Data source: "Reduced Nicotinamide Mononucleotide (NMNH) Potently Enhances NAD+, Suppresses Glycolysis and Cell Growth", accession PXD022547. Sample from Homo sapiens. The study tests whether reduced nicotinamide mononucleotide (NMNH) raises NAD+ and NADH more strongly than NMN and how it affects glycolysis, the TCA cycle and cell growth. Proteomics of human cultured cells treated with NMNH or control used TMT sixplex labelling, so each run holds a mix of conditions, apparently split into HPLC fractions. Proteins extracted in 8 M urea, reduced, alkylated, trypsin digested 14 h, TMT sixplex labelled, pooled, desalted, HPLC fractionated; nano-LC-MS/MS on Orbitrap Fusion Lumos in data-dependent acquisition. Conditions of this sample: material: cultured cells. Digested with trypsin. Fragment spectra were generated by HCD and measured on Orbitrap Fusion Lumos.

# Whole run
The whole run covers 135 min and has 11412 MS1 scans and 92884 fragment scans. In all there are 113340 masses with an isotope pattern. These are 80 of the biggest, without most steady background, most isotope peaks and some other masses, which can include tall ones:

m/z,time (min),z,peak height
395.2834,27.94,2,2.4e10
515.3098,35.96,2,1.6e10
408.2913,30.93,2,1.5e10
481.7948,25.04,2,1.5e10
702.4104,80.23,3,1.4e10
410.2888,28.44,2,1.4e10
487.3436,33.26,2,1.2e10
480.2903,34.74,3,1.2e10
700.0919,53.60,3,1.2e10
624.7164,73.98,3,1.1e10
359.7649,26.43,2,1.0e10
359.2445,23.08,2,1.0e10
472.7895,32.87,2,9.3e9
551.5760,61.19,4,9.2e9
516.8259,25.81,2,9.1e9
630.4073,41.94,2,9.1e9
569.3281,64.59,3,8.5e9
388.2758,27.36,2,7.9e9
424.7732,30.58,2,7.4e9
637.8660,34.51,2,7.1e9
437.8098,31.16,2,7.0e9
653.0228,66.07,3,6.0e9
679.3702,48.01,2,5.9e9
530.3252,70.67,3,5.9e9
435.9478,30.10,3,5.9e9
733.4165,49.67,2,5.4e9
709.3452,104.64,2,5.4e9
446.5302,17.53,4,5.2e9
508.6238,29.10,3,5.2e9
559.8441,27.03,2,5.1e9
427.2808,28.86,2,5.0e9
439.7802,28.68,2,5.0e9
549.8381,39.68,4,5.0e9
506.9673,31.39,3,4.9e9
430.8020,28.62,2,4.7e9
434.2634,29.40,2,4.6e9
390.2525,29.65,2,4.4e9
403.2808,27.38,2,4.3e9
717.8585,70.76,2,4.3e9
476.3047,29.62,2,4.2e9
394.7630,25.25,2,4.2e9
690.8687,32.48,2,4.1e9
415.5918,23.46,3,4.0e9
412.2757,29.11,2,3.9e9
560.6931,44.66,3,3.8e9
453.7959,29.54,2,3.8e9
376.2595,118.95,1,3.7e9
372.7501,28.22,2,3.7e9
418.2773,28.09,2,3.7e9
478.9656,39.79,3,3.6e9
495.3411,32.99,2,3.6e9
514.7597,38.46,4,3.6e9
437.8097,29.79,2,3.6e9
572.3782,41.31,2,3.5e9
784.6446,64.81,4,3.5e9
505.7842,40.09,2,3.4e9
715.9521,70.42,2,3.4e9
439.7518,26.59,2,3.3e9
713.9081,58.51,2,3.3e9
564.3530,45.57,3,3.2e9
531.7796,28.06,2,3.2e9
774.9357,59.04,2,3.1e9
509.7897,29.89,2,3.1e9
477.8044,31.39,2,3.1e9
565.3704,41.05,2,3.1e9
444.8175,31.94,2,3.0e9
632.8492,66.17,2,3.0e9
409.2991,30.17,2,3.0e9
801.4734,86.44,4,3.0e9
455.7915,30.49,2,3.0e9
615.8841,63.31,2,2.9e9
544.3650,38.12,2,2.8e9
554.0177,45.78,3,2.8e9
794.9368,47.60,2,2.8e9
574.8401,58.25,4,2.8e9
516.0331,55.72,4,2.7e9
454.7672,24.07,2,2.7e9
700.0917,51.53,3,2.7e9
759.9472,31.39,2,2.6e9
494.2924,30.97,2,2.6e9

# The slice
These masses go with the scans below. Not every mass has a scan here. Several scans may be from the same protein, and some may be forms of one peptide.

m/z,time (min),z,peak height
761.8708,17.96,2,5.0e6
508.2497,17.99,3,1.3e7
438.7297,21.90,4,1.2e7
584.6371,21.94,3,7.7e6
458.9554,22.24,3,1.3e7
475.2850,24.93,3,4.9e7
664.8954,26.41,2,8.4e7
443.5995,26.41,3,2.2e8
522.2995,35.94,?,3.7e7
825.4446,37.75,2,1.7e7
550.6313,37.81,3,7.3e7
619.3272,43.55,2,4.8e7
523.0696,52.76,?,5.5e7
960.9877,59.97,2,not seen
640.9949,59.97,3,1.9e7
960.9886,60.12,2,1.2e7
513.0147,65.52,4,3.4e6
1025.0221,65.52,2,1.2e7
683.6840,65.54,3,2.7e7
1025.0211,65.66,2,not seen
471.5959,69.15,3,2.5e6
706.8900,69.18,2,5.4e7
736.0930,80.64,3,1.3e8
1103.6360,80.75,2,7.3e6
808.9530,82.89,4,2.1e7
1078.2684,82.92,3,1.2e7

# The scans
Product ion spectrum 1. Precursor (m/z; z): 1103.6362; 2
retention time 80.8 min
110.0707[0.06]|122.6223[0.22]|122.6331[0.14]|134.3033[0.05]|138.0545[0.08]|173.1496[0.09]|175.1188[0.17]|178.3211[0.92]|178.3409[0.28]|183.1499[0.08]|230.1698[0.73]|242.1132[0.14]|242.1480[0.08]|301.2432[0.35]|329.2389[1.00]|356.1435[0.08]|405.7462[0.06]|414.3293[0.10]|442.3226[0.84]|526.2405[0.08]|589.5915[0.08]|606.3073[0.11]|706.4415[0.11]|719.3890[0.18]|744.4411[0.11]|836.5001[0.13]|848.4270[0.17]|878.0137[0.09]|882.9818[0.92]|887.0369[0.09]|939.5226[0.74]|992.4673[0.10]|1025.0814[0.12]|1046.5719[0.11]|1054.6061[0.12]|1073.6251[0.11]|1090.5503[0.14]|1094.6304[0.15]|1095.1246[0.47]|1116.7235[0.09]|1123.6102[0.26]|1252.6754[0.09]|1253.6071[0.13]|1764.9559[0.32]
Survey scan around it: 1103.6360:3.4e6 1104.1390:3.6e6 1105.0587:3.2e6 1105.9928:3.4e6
Peptide candidates:
1. (+229.16)-VLPGK(+229.16)YLEEIATQMR (confidence 99%)
From: ATP-dependent 6-phosphofructokinase, platelet type (PFKP, Q01813)
Fragment ions: y1 at 175.1188, cleaved tag at 230.1698, a1 at 301.2432, b1 at 329.2389, a2 at 414.3293, b2 at 442.3226, y5 at 606.3073, y6 at 719.3890, b9²⁺ at 744.4411, b11²⁺ at 836.5001, y7 at 848.4270, b12-H2O²⁺ at 878.0137, y13²⁺ at 882.9818, b12²⁺ at 887.0369, y14²⁺ at 939.5226, y9 at 1090.5503, parent-H2O²⁺ at 1094.6304, parent-NH3²⁺ at 1095.1246, b6 at 1116.7235, y10 at 1253.6071, y13 at 1764.9559

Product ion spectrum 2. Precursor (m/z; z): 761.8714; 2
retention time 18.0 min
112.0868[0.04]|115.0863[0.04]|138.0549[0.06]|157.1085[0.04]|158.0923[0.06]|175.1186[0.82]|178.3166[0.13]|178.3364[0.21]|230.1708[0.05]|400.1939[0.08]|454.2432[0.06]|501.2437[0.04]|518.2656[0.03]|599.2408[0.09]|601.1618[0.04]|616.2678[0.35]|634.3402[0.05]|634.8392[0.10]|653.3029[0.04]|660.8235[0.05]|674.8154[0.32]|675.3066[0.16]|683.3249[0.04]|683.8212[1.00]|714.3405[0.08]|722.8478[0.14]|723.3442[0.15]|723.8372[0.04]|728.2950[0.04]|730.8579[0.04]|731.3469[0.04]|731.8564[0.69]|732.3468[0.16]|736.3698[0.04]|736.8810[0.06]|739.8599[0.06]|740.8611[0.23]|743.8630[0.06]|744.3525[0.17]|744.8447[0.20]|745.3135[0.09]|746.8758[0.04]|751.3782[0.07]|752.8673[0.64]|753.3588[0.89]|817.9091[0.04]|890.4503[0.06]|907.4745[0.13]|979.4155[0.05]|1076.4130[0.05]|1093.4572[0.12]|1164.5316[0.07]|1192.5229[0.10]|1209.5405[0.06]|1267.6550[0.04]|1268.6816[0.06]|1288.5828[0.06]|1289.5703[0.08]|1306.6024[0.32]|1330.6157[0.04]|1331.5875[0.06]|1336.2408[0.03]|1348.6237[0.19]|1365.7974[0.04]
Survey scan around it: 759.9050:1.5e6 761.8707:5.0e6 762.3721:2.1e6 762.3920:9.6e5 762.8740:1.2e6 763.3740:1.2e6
Peptide candidates:
1. RGGETDEFSNVRR (confidence 99%)
From: Acyl-CoA-binding domain-containing protein 5 (ACBD5, Q5T8D3)
Fragment ions: Imm-R-NH3 at 112.0868, y1-H2O at 157.1085, y1-NH3 at 158.0923, y1 at 175.1186, b4 at 400.1939, y7²⁺ at 454.2432, b5 at 501.2437, b6-NH3 at 599.2408, b6 at 616.2678, b12²⁺ at 674.8154, y12-NH3²⁺ at 675.3066, y12²⁺ at 683.8212, b7 at 745.3135, parent-H2O²⁺ at 752.8673, parent-NH3²⁺ at 753.3588, y7-NH3 at 890.4503, y7 at 907.4745, b9 at 979.4155, b10 at 1093.4572, a11 at 1164.5316, b11 at 1192.5229, b12-H2O at 1330.6157, b12-NH3 at 1331.5875, b12 at 1348.6237

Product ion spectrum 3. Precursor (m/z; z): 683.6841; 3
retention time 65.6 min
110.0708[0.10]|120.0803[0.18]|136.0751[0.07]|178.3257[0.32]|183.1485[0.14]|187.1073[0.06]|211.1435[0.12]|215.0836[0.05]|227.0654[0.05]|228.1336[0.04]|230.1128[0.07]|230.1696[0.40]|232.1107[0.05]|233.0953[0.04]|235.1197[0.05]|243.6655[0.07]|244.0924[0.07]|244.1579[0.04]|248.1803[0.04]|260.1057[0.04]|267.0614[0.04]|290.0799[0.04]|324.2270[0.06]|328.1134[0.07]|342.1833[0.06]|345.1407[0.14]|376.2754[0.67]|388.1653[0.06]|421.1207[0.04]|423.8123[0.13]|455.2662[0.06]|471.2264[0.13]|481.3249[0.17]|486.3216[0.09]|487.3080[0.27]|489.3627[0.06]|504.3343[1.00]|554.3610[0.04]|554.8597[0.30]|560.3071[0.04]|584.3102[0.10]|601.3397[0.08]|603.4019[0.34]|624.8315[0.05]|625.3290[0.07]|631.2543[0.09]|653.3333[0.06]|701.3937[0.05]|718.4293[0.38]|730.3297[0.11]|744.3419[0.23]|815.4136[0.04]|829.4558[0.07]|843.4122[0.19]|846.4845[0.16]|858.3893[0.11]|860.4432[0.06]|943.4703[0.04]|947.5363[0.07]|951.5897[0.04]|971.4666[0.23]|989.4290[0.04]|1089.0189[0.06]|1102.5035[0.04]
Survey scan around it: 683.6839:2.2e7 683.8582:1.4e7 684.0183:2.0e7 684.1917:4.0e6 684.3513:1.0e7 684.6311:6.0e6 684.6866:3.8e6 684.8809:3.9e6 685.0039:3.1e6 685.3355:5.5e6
Peptide candidates:
1. LPLMEC(+57.02)VQMTQDVQK(+229.16) (confidence 99%)
From: ATP-dependent 6-phosphofructokinase, platelet type (PFKP, Q01813)
Fragment ions: a2 at 183.1485, b2 at 211.1435, MT-H2O internal at 215.0836, VQ internal at 228.1336, TQ internal at 230.1128, cleaved tag at 230.1696, C(+57.02)V-CO internal at 232.1107, MT internal at 233.0953, QD internal at 244.0924, y2-NH3²⁺ at 244.1579, C(+57.02)V internal at 260.1057, EC(+57.02) internal at 290.0799, b3 at 324.2270, PLM internal at 342.1833, TQD internal at 345.1407, y1 at 376.2754, C(+57.02)VQ internal at 388.1653, MEC(+57.02) internal at 421.1207, b4 at 455.2662, PLME internal at 471.2264, y2-H2O at 486.3216, y2-NH3 at 487.3080, y2 at 504.3343, b5 at 584.3102, y3 at 603.4019, PLMEC(+57.02) internal at 631.2543, y4 at 718.4293, PLMEC(+57.02)V internal at 730.3297, b6 at 744.3419, a7 at 815.4136, y5-NH3 at 829.4558, b7 at 843.4122, y5 at 846.4845, a8 at 943.4703, y6 at 947.5363, b8 at 971.4666, b9 at 1102.5035

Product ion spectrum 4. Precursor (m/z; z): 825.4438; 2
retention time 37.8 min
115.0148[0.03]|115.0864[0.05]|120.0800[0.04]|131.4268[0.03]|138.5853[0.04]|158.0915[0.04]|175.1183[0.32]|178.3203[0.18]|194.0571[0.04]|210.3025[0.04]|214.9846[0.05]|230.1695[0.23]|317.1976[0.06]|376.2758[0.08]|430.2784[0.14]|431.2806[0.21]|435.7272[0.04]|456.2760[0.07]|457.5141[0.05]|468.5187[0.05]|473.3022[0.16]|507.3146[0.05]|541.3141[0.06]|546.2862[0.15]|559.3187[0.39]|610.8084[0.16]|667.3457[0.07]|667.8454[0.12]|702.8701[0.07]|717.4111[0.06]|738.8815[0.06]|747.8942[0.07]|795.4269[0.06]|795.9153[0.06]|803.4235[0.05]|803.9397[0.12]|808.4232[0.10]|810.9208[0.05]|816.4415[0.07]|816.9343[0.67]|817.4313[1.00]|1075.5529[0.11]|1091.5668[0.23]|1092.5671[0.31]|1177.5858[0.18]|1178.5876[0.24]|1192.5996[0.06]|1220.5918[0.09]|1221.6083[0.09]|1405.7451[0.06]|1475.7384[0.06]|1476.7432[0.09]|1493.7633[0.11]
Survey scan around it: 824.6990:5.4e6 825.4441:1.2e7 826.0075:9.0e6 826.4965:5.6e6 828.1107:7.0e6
Peptide candidates:
1. (+229.16)-SRPTSFADELAAR (confidence 99%)
From: WASH complex subunit 2A (WASHC2A, Q641Q2) (or a close relative)
Fragment ions: Imm-F at 120.0800, y1-NH3 at 158.0915, y1 at 175.1183, cleaved tag at 230.1695, b1 at 317.1976, y4 at 430.2784, b2-NH3 at 456.2760, b2 at 473.3022, y5-H2O at 541.3141, b8²⁺ at 546.2862, y5 at 559.3187, b9²⁺ at 610.8084, b10²⁺ at 667.3457, b10²⁺+i at 667.8454, b11²⁺ at 702.8701, parent-H2O²⁺ at 816.4415, parent-NH3²⁺ at 816.9343, parent-NH3²⁺+i at 817.4313, b8 at 1091.5668, b8+i at 1092.5671, y11 at 1177.5858, y11+i at 1178.5876, b9 at 1220.5918

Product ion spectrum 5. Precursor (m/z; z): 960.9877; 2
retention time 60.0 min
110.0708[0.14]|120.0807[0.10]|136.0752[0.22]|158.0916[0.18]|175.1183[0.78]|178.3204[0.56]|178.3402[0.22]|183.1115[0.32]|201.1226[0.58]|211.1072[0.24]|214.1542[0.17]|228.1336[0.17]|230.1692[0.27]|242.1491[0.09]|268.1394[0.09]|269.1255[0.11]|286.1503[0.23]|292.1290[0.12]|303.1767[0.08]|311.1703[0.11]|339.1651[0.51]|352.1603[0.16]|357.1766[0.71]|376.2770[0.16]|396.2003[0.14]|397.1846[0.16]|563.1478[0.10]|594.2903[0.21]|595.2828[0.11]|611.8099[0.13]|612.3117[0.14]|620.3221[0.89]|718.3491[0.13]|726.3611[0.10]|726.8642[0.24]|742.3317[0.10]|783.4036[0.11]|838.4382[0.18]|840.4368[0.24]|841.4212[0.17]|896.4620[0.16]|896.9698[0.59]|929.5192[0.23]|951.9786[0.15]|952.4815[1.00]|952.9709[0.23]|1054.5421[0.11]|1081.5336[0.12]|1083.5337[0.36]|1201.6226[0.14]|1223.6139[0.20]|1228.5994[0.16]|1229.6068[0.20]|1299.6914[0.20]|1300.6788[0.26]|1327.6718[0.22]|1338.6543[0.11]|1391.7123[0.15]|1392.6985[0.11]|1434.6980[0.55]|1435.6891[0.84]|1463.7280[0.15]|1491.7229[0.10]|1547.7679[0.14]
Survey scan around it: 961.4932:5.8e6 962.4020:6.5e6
Peptide candidates:
1. EVQLPDRGWFVYQQR (confidence 99%)
From: Insulin-degrading enzyme (IDE, P14735)
Fragment ions: Imm-F at 120.0807, Imm-Y at 136.0752, y1-NH3 at 158.0916, y1 at 175.1183, a2 at 201.1226, b2-H2O at 211.1072, QL-CO internal at 214.1542, VQ internal at 228.1336, QL internal at 242.1491, y2-NH3 at 286.1503, YQ internal at 292.1290, y2 at 303.1767, b3-H2O at 339.1651, b3 at 357.1766, y4 at 594.2903, y9-NH3²⁺ at 611.8099, y9-NH3²⁺+i at 612.3117, y9²⁺ at 620.3221, y11²⁺ at 726.3611, b7 at 838.4382, y6 at 840.4368, y14²⁺ at 896.4620, parent-H2O²⁺ at 951.9786, parent-NH3²⁺ at 952.4815, b9 at 1081.5336, y8 at 1083.5337, b10 at 1228.5994, b10+i at 1229.6068, b11 at 1327.6718, y11-NH3 at 1434.6980, y11-NH3+i at 1435.6891, y12-NH3 at 1547.7679

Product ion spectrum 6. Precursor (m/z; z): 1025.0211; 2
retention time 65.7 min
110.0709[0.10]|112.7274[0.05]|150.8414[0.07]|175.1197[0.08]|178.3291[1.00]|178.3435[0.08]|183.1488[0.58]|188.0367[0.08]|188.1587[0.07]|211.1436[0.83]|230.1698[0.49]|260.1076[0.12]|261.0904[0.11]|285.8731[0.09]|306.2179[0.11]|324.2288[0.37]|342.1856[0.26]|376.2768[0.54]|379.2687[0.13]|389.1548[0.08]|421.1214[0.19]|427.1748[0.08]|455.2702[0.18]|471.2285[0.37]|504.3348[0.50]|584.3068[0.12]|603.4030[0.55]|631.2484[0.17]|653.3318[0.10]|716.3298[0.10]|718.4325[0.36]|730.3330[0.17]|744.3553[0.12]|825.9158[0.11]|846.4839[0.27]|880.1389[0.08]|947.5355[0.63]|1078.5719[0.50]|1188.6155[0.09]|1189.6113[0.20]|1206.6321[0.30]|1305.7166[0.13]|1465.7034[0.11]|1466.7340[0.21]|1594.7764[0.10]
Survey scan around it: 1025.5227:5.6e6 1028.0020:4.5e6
The same neutral mass as scan 3, in a different charge state and at about the same time. The peaks in common include that scan's b5, b6, y1, y2, y3, y4, y5 and y6.
Peptide candidates:
1. LPLMEC(+57.02)VQMTQDVQK(+229.16) (confidence 99%)
From: ATP-dependent 6-phosphofructokinase, platelet type (PFKP, Q01813)
Fragment ions: a2 at 183.1488, b2 at 211.1436, cleaved tag at 230.1698, C(+57.02)V internal at 260.1076, ME internal at 261.0904, b3-H2O at 306.2179, b3 at 324.2288, PLM internal at 342.1856, y1 at 376.2768, MEC(+57.02) internal at 421.1214, b4 at 455.2702, PLME internal at 471.2285, y2 at 504.3348, b5 at 584.3068, y3 at 603.4030, y4 at 718.4325, b6 at 744.3553, y5 at 846.4839, y6 at 947.5355, y7 at 1078.5719, y8-H2O at 1188.6155, y8-NH3 at 1189.6113, y8 at 1206.6321, y9 at 1305.7166, y11 at 1594.7764

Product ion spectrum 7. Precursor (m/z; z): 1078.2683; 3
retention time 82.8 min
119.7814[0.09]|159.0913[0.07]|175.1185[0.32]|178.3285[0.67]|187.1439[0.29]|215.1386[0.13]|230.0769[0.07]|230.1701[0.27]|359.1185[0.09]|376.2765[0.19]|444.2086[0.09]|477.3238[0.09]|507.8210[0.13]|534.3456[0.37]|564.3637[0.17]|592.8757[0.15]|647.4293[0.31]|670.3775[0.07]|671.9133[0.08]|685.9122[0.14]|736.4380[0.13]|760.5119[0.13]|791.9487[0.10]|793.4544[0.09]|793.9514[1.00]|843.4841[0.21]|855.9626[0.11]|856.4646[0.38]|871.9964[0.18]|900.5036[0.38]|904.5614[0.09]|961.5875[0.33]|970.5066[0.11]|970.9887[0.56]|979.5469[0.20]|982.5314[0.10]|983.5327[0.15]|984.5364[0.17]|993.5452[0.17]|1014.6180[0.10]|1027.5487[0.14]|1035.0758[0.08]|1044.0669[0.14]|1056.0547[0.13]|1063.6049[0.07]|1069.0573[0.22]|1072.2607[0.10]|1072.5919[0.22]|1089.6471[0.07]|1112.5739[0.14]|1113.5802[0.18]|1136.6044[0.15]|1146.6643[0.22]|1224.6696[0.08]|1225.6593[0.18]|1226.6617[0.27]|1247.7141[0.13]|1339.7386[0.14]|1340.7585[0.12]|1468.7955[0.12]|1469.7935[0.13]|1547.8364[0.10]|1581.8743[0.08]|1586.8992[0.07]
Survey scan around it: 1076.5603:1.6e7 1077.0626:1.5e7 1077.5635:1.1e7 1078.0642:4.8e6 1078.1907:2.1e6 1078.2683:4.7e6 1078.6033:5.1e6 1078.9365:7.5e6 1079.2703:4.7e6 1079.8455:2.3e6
Peptide candidates:
1. (+229.16)-GQIK(+229.16)EIGWTDVGGWTGQGGSILGTK(+229.16) (confidence 99%)
From: ATP-dependent 6-phosphofructokinase, platelet type (PFKP, Q01813)
Fragment ions: Imm-W at 159.0913, cleaved tag at 230.1701, y1 at 376.2765, y2 at 477.3238, b5²⁺ at 507.8210, y3 at 534.3456, b6²⁺ at 564.3637, b7²⁺ at 592.8757, y4 at 647.4293, b8²⁺ at 685.9122, b9²⁺ at 736.4380, y5 at 760.5119, b10²⁺ at 793.9514, b11²⁺ at 843.4841, b12²⁺ at 871.9964, b13²⁺ at 900.5036, y7 at 904.5614, y8 at 961.5875, b14-H2O²⁺ at 984.5364, b14²⁺ at 993.5452, b15²⁺ at 1044.0669, parent-H2O³⁺ at 1072.2607, parent-H2O³⁺+i at 1072.5919, y9 at 1089.6471, b17²⁺ at 1136.6044, y10 at 1146.6643, y11 at 1247.7141, y14 at 1547.8364, b10 at 1586.8992

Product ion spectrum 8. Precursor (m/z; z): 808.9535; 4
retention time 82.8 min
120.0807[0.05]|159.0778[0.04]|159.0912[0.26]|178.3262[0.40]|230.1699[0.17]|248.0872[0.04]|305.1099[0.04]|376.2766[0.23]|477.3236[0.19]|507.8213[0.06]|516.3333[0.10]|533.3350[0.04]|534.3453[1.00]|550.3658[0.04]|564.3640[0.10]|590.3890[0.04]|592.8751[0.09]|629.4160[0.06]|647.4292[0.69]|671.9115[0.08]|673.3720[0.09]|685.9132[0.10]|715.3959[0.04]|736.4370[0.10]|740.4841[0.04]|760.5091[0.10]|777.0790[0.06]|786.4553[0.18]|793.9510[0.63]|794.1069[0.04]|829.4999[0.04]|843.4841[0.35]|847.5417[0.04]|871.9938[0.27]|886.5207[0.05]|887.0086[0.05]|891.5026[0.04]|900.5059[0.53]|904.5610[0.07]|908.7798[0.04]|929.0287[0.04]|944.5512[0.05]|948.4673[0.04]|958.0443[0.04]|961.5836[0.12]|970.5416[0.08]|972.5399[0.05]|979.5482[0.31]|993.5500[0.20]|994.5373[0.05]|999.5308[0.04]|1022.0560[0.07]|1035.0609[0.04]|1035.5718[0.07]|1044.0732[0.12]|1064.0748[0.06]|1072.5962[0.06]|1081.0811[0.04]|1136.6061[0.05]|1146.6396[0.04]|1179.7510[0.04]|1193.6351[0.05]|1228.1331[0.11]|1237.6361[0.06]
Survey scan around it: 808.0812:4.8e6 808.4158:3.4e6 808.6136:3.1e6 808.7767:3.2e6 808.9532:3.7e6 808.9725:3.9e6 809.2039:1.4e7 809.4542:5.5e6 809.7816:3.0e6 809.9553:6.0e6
Same neutral mass as scan 7, at another charge and at about the same time. The peaks in common include scan 7's b17²⁺, y1, y2, y3, y4, y5, y7 and y8.
Peptide candidates:
1. (+229.16)-GQIK(+229.16)EIGWTDVGGWTGQGGSILGTK(+229.16) (confidence 99%)
From: ATP-dependent 6-phosphofructokinase, platelet type (PFKP, Q01813)
Fragment ions: TG internal at 159.0778, Imm-W at 159.0912, cleaved tag at 230.1699, y1 at 376.2766, y2 at 477.3236, b5²⁺ at 507.8213, y3-H2O at 516.3333, y3 at 534.3453, b6²⁺ at 564.3640, b7²⁺ at 592.8751, y4-H2O at 629.4160, y4 at 647.4292, b8²⁺ at 685.9132, b9²⁺ at 736.4370, y5 at 760.5091, b10²⁺ at 793.9510, b11²⁺ at 843.4841, y6 at 847.5417, b12²⁺ at 871.9938, b13-H2O²⁺ at 891.5026, b13²⁺ at 900.5059, y7 at 904.5610, y8-NH3 at 944.5512, y8 at 961.5836, b14²⁺ at 993.5500, b15-H2O²⁺ at 1035.0609, b15-H2O²⁺+i at 1035.5718, b15²⁺ at 1044.0732, b16-NH3²⁺ at 1064.0748, b17²⁺ at 1136.6061, b19²⁺ at 1193.6351, b20-H2O²⁺ at 1228.1331

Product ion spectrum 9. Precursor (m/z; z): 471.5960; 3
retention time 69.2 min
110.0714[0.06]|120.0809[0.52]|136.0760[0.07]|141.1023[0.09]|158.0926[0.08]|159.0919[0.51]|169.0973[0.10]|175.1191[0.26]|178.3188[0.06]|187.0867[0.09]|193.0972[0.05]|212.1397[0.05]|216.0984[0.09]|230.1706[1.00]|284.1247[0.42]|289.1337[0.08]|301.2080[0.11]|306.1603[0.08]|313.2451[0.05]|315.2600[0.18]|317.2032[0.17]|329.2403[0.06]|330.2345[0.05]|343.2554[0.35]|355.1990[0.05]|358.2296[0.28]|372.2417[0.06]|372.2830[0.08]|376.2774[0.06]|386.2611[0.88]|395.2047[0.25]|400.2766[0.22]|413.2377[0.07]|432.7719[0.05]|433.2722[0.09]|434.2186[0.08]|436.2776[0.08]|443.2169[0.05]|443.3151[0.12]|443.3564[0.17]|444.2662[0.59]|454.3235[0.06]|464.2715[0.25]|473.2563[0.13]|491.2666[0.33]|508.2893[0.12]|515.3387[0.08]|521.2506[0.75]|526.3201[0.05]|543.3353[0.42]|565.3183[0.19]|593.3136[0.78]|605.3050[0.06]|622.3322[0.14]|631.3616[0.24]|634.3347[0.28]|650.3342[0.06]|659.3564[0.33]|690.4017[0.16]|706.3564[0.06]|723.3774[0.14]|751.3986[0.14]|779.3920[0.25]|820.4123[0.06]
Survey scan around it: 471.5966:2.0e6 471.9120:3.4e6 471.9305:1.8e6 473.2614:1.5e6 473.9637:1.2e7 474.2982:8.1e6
Peptide candidates:
1. (+229.16)-VDVFTNLGYR (confidence 99%)
From: THO complex subunit 6 (THOC6, Q86W42)
Fragment ions: Imm-F at 120.0809, Imm-Y at 136.0760, y1-NH3 at 158.0926, y1 at 175.1191, cleaved tag at 230.1706, b1 at 329.2403, y3 at 395.2047, b2 at 444.2662, y4-NH3 at 491.2666, y4 at 508.2893, a3 at 515.3387, b3 at 543.3353, y5-NH3 at 605.3050, y5 at 622.3322, b4 at 690.4017, y6-NH3 at 706.3564, y6 at 723.3774
Further peaks fit a co-eluting peptide: (+229.16)-SFEWLSQMR, charge 3, m/z 471.58; its peaks: y2 at 306.1603, y3 at 434.2186, b2 at 464.2715, y4 at 521.2506, b3 at 593.3136, y5 at 634.3347, b4 at 779.3920, y6 at 820.4123

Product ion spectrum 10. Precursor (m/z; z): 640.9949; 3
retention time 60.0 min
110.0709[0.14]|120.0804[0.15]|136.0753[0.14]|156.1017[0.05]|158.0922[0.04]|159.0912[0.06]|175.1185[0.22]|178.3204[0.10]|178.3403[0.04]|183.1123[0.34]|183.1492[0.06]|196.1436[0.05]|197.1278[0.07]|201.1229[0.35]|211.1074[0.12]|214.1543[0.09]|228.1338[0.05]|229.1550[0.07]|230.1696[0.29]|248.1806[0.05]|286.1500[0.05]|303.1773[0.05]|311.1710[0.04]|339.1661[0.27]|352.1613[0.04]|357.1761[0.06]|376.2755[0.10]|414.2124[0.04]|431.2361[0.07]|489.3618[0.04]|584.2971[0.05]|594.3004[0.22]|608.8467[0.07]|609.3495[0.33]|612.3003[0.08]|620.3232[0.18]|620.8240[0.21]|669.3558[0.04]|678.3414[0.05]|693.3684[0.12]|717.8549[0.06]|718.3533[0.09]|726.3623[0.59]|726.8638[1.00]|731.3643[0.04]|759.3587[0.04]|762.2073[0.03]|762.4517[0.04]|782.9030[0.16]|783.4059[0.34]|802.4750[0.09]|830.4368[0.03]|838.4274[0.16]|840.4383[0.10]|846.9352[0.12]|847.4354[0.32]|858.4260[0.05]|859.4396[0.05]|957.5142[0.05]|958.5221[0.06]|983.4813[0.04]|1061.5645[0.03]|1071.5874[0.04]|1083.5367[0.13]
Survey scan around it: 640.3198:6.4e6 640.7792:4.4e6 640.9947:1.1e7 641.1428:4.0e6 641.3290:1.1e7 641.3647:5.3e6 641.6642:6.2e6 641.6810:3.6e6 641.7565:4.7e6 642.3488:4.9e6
Same neutral mass as scan 5, in a different charge state and at about the same time. Shared peaks include that scan's b3, y1, y2, y4, y6, y8, y9²⁺ and y11²⁺.
Peptide candidates:
1. EVQLPDRGWFVYQQR (confidence 99%)
From: Insulin-degrading enzyme (IDE, P14735)
Fragment ions: Imm-F at 120.0804, Imm-Y at 136.0753, y1-NH3 at 158.0922, Imm-W at 159.0912, y1 at 175.1185, a2 at 201.1229, b2-H2O at 211.1074, VQ internal at 228.1338, y2-NH3 at 286.1500, y2 at 303.1773, b3-H2O at 339.1661, b3 at 357.1761, y3-NH3 at 414.2124, y3 at 431.2361, y4 at 594.3004, y9²⁺ at 620.3232, y9²⁺+i at 620.8240, y5 at 693.3684, y11-NH3²⁺ at 717.8549, y11-NH3²⁺+i at 718.3533, y11²⁺ at 726.3623, y11²⁺+i at 726.8638, PDRGWF internal at 759.3587, y12²⁺ at 782.9030, y6 at 840.4383, y13²⁺ at 846.9352, y8 at 1083.5367

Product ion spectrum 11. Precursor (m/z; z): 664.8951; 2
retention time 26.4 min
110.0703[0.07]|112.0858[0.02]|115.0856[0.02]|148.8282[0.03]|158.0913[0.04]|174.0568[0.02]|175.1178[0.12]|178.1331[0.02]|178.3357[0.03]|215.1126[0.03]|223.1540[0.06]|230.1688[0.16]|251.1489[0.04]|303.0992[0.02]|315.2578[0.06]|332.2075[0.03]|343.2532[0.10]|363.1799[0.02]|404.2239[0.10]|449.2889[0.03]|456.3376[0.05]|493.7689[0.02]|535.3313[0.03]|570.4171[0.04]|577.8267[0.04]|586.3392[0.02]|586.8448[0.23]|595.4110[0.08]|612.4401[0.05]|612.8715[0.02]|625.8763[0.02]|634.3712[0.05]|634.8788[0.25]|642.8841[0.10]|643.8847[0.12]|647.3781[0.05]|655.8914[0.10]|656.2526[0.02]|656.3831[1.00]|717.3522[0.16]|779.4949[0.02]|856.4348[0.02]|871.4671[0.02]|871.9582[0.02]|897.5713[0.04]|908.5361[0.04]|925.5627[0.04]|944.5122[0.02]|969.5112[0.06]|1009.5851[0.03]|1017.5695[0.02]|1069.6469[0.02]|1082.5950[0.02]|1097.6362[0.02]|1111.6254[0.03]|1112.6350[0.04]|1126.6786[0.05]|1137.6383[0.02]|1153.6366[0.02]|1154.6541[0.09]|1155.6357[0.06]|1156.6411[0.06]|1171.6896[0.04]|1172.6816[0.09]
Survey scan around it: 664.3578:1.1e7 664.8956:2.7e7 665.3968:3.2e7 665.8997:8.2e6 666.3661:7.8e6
Peptide candidates:
1. (+229.16)-IIRPSETAGR (confidence 99%)
From: DNA-directed RNA polymerases I, II, and III subunit RPABC1 (POLR2E, P19388)
Fragment ions: Imm-R-NH3 at 112.0858, y1-NH3 at 158.0913, y1 at 175.1178, y2-NH3 at 215.1126, cleaved tag at 230.1688, a1 at 315.2578, b1 at 343.2532, y4 at 404.2239, b2 at 456.3376, y9²⁺ at 493.7689, b3-NH3 at 595.4110, b3 at 612.4401, parent-H2O²⁺ at 655.8914, parent-NH3²⁺ at 656.3831, y7 at 717.3522, b5-NH3 at 779.4949, y8-NH3 at 856.4348, a6 at 897.5713, b6-NH3 at 908.5361, b6 at 925.5627, y9-NH3 at 969.5112, b7-NH3 at 1009.5851, a8 at 1069.6469, b8 at 1097.6362, a9 at 1126.6786, b9-NH3 at 1137.6383, b9 at 1154.6541

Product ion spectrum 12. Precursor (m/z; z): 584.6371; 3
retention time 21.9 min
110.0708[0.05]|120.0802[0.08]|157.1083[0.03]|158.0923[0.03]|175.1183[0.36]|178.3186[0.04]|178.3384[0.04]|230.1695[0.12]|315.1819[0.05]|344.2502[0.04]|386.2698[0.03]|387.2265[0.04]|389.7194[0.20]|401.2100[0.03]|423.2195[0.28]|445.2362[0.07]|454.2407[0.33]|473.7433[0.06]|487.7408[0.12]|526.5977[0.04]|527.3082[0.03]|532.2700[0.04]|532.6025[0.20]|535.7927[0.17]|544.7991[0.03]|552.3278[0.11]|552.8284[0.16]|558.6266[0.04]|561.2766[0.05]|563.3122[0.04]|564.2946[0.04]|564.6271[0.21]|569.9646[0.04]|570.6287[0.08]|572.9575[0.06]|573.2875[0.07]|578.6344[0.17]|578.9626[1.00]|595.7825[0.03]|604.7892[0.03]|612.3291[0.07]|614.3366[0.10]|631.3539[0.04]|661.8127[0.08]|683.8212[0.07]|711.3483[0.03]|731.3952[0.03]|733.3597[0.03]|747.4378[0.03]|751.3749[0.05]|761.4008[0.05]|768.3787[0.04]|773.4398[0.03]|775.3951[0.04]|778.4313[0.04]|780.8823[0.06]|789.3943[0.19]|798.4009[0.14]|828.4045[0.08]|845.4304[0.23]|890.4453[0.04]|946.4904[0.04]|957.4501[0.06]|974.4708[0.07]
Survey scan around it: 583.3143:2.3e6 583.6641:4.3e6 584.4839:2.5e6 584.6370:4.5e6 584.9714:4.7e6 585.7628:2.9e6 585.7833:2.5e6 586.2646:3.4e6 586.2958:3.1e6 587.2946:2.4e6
Relative to scan 2, the neutral mass is about 229.16 Da heavier. The peaks in common include scan 2's y1, y7²⁺ and y12²⁺. Moved by the same mass, divided by the ion's charge: scan 2's b6 to 845.4304, b7 to 974.4708, b12²⁺ to 789.3943.
Peptide candidates:
1. (+229.16)-RGGETDEFSNVRR (confidence 99%)
From: Acyl-CoA-binding domain-containing protein 5 (ACBD5, Q5T8D3)
Fragment ions: Imm-F at 120.0802, y1-H2O at 157.1083, y1-NH3 at 158.0923, y1 at 175.1183, cleaved tag at 230.1695, b4²⁺ at 315.1819, b1 at 386.2698, y6²⁺ at 389.7194, b6²⁺ at 423.2195, y7-H2O²⁺ at 445.2362, y7²⁺ at 454.2407, b7²⁺ at 487.7408, y4-NH3 at 527.3082, b8²⁺ at 561.2766, parent-H2O³⁺ at 578.6344, parent-NH3³⁺ at 578.9626, b9-H2O²⁺ at 595.7825, b9²⁺ at 604.7892, b4-NH3 at 612.3291, y5-NH3 at 614.3366, b10²⁺ at 661.8127, y12²⁺ at 683.8212, b11²⁺ at 711.3483, y6-NH3 at 761.4008, y6 at 778.4313, b12-NH3²⁺ at 780.8823, b12²⁺ at 789.3943, b6-NH3 at 828.4045, b6 at 845.4304, y7-NH3 at 890.4453, b7-NH3 at 957.4501, b7 at 974.4708

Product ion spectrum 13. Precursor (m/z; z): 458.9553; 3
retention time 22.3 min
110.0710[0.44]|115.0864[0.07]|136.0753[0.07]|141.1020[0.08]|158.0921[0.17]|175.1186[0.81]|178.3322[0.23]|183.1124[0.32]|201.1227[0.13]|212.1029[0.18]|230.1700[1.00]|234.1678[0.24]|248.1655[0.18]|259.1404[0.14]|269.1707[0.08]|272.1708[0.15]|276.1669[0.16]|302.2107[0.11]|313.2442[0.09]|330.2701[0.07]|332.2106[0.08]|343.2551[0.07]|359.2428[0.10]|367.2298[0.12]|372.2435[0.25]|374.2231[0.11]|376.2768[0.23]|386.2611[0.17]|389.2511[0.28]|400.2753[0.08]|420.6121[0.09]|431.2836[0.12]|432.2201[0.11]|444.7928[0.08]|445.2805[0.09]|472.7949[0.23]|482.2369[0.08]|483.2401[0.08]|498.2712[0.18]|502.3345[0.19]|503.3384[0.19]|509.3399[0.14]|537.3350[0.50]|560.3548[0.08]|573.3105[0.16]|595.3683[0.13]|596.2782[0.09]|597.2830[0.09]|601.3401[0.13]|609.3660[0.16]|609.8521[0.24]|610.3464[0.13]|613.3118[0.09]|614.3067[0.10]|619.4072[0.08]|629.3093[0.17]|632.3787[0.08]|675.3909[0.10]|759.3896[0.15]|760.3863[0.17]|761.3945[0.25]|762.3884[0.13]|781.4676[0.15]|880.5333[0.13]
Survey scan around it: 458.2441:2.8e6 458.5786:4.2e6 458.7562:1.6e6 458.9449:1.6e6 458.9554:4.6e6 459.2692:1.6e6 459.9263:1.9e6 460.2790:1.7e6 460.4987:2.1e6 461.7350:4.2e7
Peptide candidates:
1. HK(+229.16)VSVHVLAR (confidence 99%)
From: Insulin-degrading enzyme (IDE, P14735)
Fragment ions: Imm-H at 110.0710, y1-NH3 at 158.0921, y1 at 175.1186, cleaved tag at 230.1700, b2²⁺ at 248.1655, b4-H2O²⁺ at 332.2106, y3 at 359.2428, y5 at 595.3683, y9²⁺ at 619.4072, y7 at 781.4676, y8 at 880.5333

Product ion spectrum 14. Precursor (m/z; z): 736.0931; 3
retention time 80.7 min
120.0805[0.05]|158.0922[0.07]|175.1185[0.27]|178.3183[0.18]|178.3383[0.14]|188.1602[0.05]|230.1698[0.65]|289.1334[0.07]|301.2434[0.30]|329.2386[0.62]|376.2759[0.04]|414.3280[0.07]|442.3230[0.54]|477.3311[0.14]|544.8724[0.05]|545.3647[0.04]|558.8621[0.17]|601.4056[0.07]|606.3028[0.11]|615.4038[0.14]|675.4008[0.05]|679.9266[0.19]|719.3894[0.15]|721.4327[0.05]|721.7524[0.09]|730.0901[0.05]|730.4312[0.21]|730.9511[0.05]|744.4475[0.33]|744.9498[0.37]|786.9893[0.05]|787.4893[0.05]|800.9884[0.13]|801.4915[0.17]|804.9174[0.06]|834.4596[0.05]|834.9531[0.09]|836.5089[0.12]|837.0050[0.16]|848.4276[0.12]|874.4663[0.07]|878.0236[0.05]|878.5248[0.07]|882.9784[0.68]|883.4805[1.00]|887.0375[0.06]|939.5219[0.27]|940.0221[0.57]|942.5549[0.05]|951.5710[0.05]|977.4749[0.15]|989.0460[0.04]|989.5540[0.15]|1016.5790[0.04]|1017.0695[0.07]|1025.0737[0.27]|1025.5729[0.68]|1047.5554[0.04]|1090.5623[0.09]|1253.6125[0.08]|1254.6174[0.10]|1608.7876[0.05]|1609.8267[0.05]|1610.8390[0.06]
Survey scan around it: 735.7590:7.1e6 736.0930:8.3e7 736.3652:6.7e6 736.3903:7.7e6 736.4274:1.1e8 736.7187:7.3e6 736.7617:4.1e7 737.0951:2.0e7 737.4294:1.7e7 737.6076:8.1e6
The same neutral mass as scan 1, in a different charge state and at about the same time. Shared peaks include that scan's y1, y5, y6, y7, y9, y10, y13²⁺ and y14²⁺.
Peptide candidates:
1. (+229.16)-VLPGK(+229.16)YLEEIATQMR (confidence 99%)
From: ATP-dependent 6-phosphofructokinase, platelet type (PFKP, Q01813)
Fragment ions: y1-NH3 at 158.0922, y1 at 175.1185, cleaved tag at 230.1698, y2-NH3 at 289.1334, a1 at 301.2434, b1 at 329.2386, a2 at 414.3280, b2 at 442.3230, b5²⁺ at 477.3311, b6²⁺ at 558.8621, y5 at 606.3028, b7²⁺ at 615.4038, PGK(+229.16)Y internal at 675.4008, b8²⁺ at 679.9266, y6 at 719.3894, parent-H2O³⁺ at 730.0901, b9²⁺ at 744.4475, b9²⁺+i at 744.9498, b10²⁺ at 800.9884, b10²⁺+i at 801.4915, y12²⁺ at 834.4596, b11²⁺ at 836.5089, b11²⁺+i at 837.0050, y7 at 848.4276, y13-NH3²⁺ at 874.4663, b12-H2O²⁺ at 878.0236, b12-NH3²⁺ at 878.5248, y13²⁺ at 882.9784, y13²⁺+i at 883.4805, b12²⁺ at 887.0375, y14²⁺ at 939.5219, y14²⁺+i at 940.0221, b13-NH3²⁺ at 942.5549, y8 at 977.4749, b14²⁺ at 1016.5790, y9 at 1090.5623, y10 at 1253.6125, y10+i at 1254.6174

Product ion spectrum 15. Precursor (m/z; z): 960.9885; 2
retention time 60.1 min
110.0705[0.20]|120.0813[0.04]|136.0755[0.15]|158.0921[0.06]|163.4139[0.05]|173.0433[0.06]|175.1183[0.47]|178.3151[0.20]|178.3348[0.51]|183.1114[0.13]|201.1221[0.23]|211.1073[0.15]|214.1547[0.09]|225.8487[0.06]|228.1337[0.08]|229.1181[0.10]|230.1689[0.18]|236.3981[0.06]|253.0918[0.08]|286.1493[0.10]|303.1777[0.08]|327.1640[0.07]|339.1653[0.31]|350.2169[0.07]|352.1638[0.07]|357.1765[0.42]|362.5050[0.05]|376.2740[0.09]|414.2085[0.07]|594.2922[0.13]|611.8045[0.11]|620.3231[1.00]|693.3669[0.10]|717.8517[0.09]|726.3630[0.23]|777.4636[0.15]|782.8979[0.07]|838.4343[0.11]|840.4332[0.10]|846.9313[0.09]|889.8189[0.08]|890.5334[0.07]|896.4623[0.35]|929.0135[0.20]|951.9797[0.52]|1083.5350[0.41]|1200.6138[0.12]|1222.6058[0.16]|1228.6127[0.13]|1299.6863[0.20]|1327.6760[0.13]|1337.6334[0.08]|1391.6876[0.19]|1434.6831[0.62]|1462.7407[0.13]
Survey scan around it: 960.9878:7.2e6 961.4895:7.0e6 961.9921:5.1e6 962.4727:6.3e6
Same neutral mass as scan 10, in a different charge state and at about the same time. The peaks in common include scan 10's y4, y5, y6, y8, y9²⁺, y11²⁺, y12²⁺ and y13²⁺.
Peptide candidates:
1. EVQLPDRGWFVYQQR (confidence 99%)
From: Insulin-degrading enzyme (IDE, P14735)
Fragment ions: Imm-F at 120.0813, Imm-Y at 136.0755, y1-NH3 at 158.0921, y1 at 175.1183, a2 at 201.1221, b2-H2O at 211.1073, VQ internal at 228.1337, b2 at 229.1181, y2-NH3 at 286.1493, y2 at 303.1777, b3-H2O at 339.1653, b3 at 357.1765, y3-NH3 at 414.2085, y4 at 594.2922, y9-NH3²⁺ at 611.8045, y9²⁺ at 620.3231, y5 at 693.3669, y11-NH3²⁺ at 717.8517, y11²⁺ at 726.3630, y12²⁺ at 782.8979, b7 at 838.4343, y6 at 840.4332, y13²⁺ at 846.9313, y14²⁺ at 896.4623, parent-H2O²⁺ at 951.9797, y8 at 1083.5350, a10 at 1200.6138, y9-NH3 at 1222.6058, b10 at 1228.6127, a11 at 1299.6863, b11 at 1327.6760, y10-NH3 at 1337.6334, y11-NH3 at 1434.6831

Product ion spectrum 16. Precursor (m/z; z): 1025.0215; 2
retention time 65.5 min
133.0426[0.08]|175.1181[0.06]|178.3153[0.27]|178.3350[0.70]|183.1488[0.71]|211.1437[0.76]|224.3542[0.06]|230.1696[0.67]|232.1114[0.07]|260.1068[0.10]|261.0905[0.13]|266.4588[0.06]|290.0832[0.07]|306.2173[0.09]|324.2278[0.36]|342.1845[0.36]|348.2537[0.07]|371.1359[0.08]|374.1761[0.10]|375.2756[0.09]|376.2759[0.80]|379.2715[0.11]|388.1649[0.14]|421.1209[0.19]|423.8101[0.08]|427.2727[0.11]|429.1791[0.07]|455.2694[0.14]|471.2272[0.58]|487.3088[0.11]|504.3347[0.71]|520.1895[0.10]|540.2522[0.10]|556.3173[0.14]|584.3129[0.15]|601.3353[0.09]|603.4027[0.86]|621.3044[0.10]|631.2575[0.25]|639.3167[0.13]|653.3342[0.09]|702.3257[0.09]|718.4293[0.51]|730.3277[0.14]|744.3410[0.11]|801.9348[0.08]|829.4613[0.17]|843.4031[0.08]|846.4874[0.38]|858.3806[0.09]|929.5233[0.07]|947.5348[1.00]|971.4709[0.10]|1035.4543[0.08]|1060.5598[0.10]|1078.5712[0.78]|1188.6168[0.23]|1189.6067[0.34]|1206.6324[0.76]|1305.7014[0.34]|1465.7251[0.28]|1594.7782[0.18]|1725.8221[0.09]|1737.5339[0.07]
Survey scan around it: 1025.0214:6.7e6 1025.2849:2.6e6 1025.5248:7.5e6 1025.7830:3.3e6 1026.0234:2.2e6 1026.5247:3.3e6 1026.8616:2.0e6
Same precursor as scan 6 and at about the same time. The peaks in common include scan 6's y3, y4, y5, y6, y7, y8, y9 and y11.
Peptide candidates:
1. LPLMEC(+57.02)VQMTQDVQK(+229.16) (confidence 99%)
From: ATP-dependent 6-phosphofructokinase, platelet type (PFKP, Q01813)
Fragment ions: Imm-C(cam) at 133.0426, a2 at 183.1488, b2 at 211.1437, cleaved tag at 230.1696, C(+57.02)V-CO internal at 232.1114, C(+57.02)V internal at 260.1068, ME internal at 261.0905, b3-H2O at 306.2173, b3 at 324.2278, PLM internal at 342.1845, LME internal at 374.1761, y1 at 376.2759, C(+57.02)VQ internal at 388.1649, MEC(+57.02) internal at 421.1209, a4 at 427.2727, b4 at 455.2694, PLME internal at 471.2272, y2-NH3 at 487.3088, y2 at 504.3347, MEC(+57.02)V internal at 520.1895, a5 at 556.3173, b5 at 584.3129, y3 at 603.4027, PLMEC(+57.02) internal at 631.2575, y4 at 718.4293, PLMEC(+57.02)V internal at 730.3277, b6 at 744.3410, y5-NH3 at 829.4613, b7 at 843.4031, y5 at 846.4874, y6-H2O at 929.5233, y6 at 947.5348, b8 at 971.4709, y7-H2O at 1060.5598, y7 at 1078.5712, y8-H2O at 1188.6168, y8-NH3 at 1189.6067, y8 at 1206.6324, y9 at 1305.7014, y10 at 1465.7251, y11 at 1594.7782, y12 at 1725.8221

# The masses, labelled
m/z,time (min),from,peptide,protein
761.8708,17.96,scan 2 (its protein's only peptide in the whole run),RGGETDEFSNVRR,ACBD5 (rests on one peptide)
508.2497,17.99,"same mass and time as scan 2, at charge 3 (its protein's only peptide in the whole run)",RGGETDEFSNVRR,ACBD5 (rests on one peptide)
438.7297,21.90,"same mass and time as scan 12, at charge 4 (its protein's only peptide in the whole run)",(+229.16)-RGGETDEFSNVRR,ACBD5 (rests on one peptide)
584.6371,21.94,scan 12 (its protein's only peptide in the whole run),(+229.16)-RGGETDEFSNVRR,ACBD5 (rests on one peptide)
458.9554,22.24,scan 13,HK(+229.16)VSVHVLAR,IDE
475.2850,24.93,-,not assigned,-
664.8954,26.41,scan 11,(+229.16)-IIRPSETAGR,POLR2E
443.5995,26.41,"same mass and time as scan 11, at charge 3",(+229.16)-IIRPSETAGR,POLR2E
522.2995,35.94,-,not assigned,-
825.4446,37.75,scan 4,(+229.16)-SRPTSFADELAAR,WASHC2A (or a close relative)
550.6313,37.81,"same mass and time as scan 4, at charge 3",(+229.16)-SRPTSFADELAAR,WASHC2A (or a close relative)
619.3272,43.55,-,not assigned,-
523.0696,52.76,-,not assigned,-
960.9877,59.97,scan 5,EVQLPDRGWFVYQQR,IDE
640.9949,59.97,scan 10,EVQLPDRGWFVYQQR,IDE
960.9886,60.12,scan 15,EVQLPDRGWFVYQQR,IDE
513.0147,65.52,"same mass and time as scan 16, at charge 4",LPLMEC(+57.02)VQMTQDVQK(+229.16),PFKP
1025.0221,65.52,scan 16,LPLMEC(+57.02)VQMTQDVQK(+229.16),PFKP
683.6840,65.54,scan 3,LPLMEC(+57.02)VQMTQDVQK(+229.16),PFKP
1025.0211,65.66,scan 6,LPLMEC(+57.02)VQMTQDVQK(+229.16),PFKP
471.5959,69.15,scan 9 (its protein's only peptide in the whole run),(+229.16)-VDVFTNLGYR,THOC6 (rests on one peptide)
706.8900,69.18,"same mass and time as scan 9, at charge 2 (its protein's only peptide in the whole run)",(+229.16)-VDVFTNLGYR,THOC6 (rests on one peptide)
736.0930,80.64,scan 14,(+229.16)-VLPGK(+229.16)YLEEIATQMR,PFKP
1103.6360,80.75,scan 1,(+229.16)-VLPGK(+229.16)YLEEIATQMR,PFKP
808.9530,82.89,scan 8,(+229.16)-GQIK(+229.16)EIGWTDVGGWTGQGGSILGTK(+229.16),PFKP
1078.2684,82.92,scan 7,(+229.16)-GQIK(+229.16)EIGWTDVGGWTGQGGSILGTK(+229.16),PFKP

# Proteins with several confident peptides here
- Scans 1, 3, 6, 7, 8, 14 and 16: 3 peptides of ATP-dependent 6-phosphofructokinase, platelet type (PFKP, Q01813). These scans cover residues 355-369, 456-480 and 482-496 of its 784 residues.
- Scans 5, 10, 13 and 15: 2 peptides of Insulin-degrading enzyme (IDE, P14735). These scans cover residues 768-782 and 952-961 of its 1019 residues.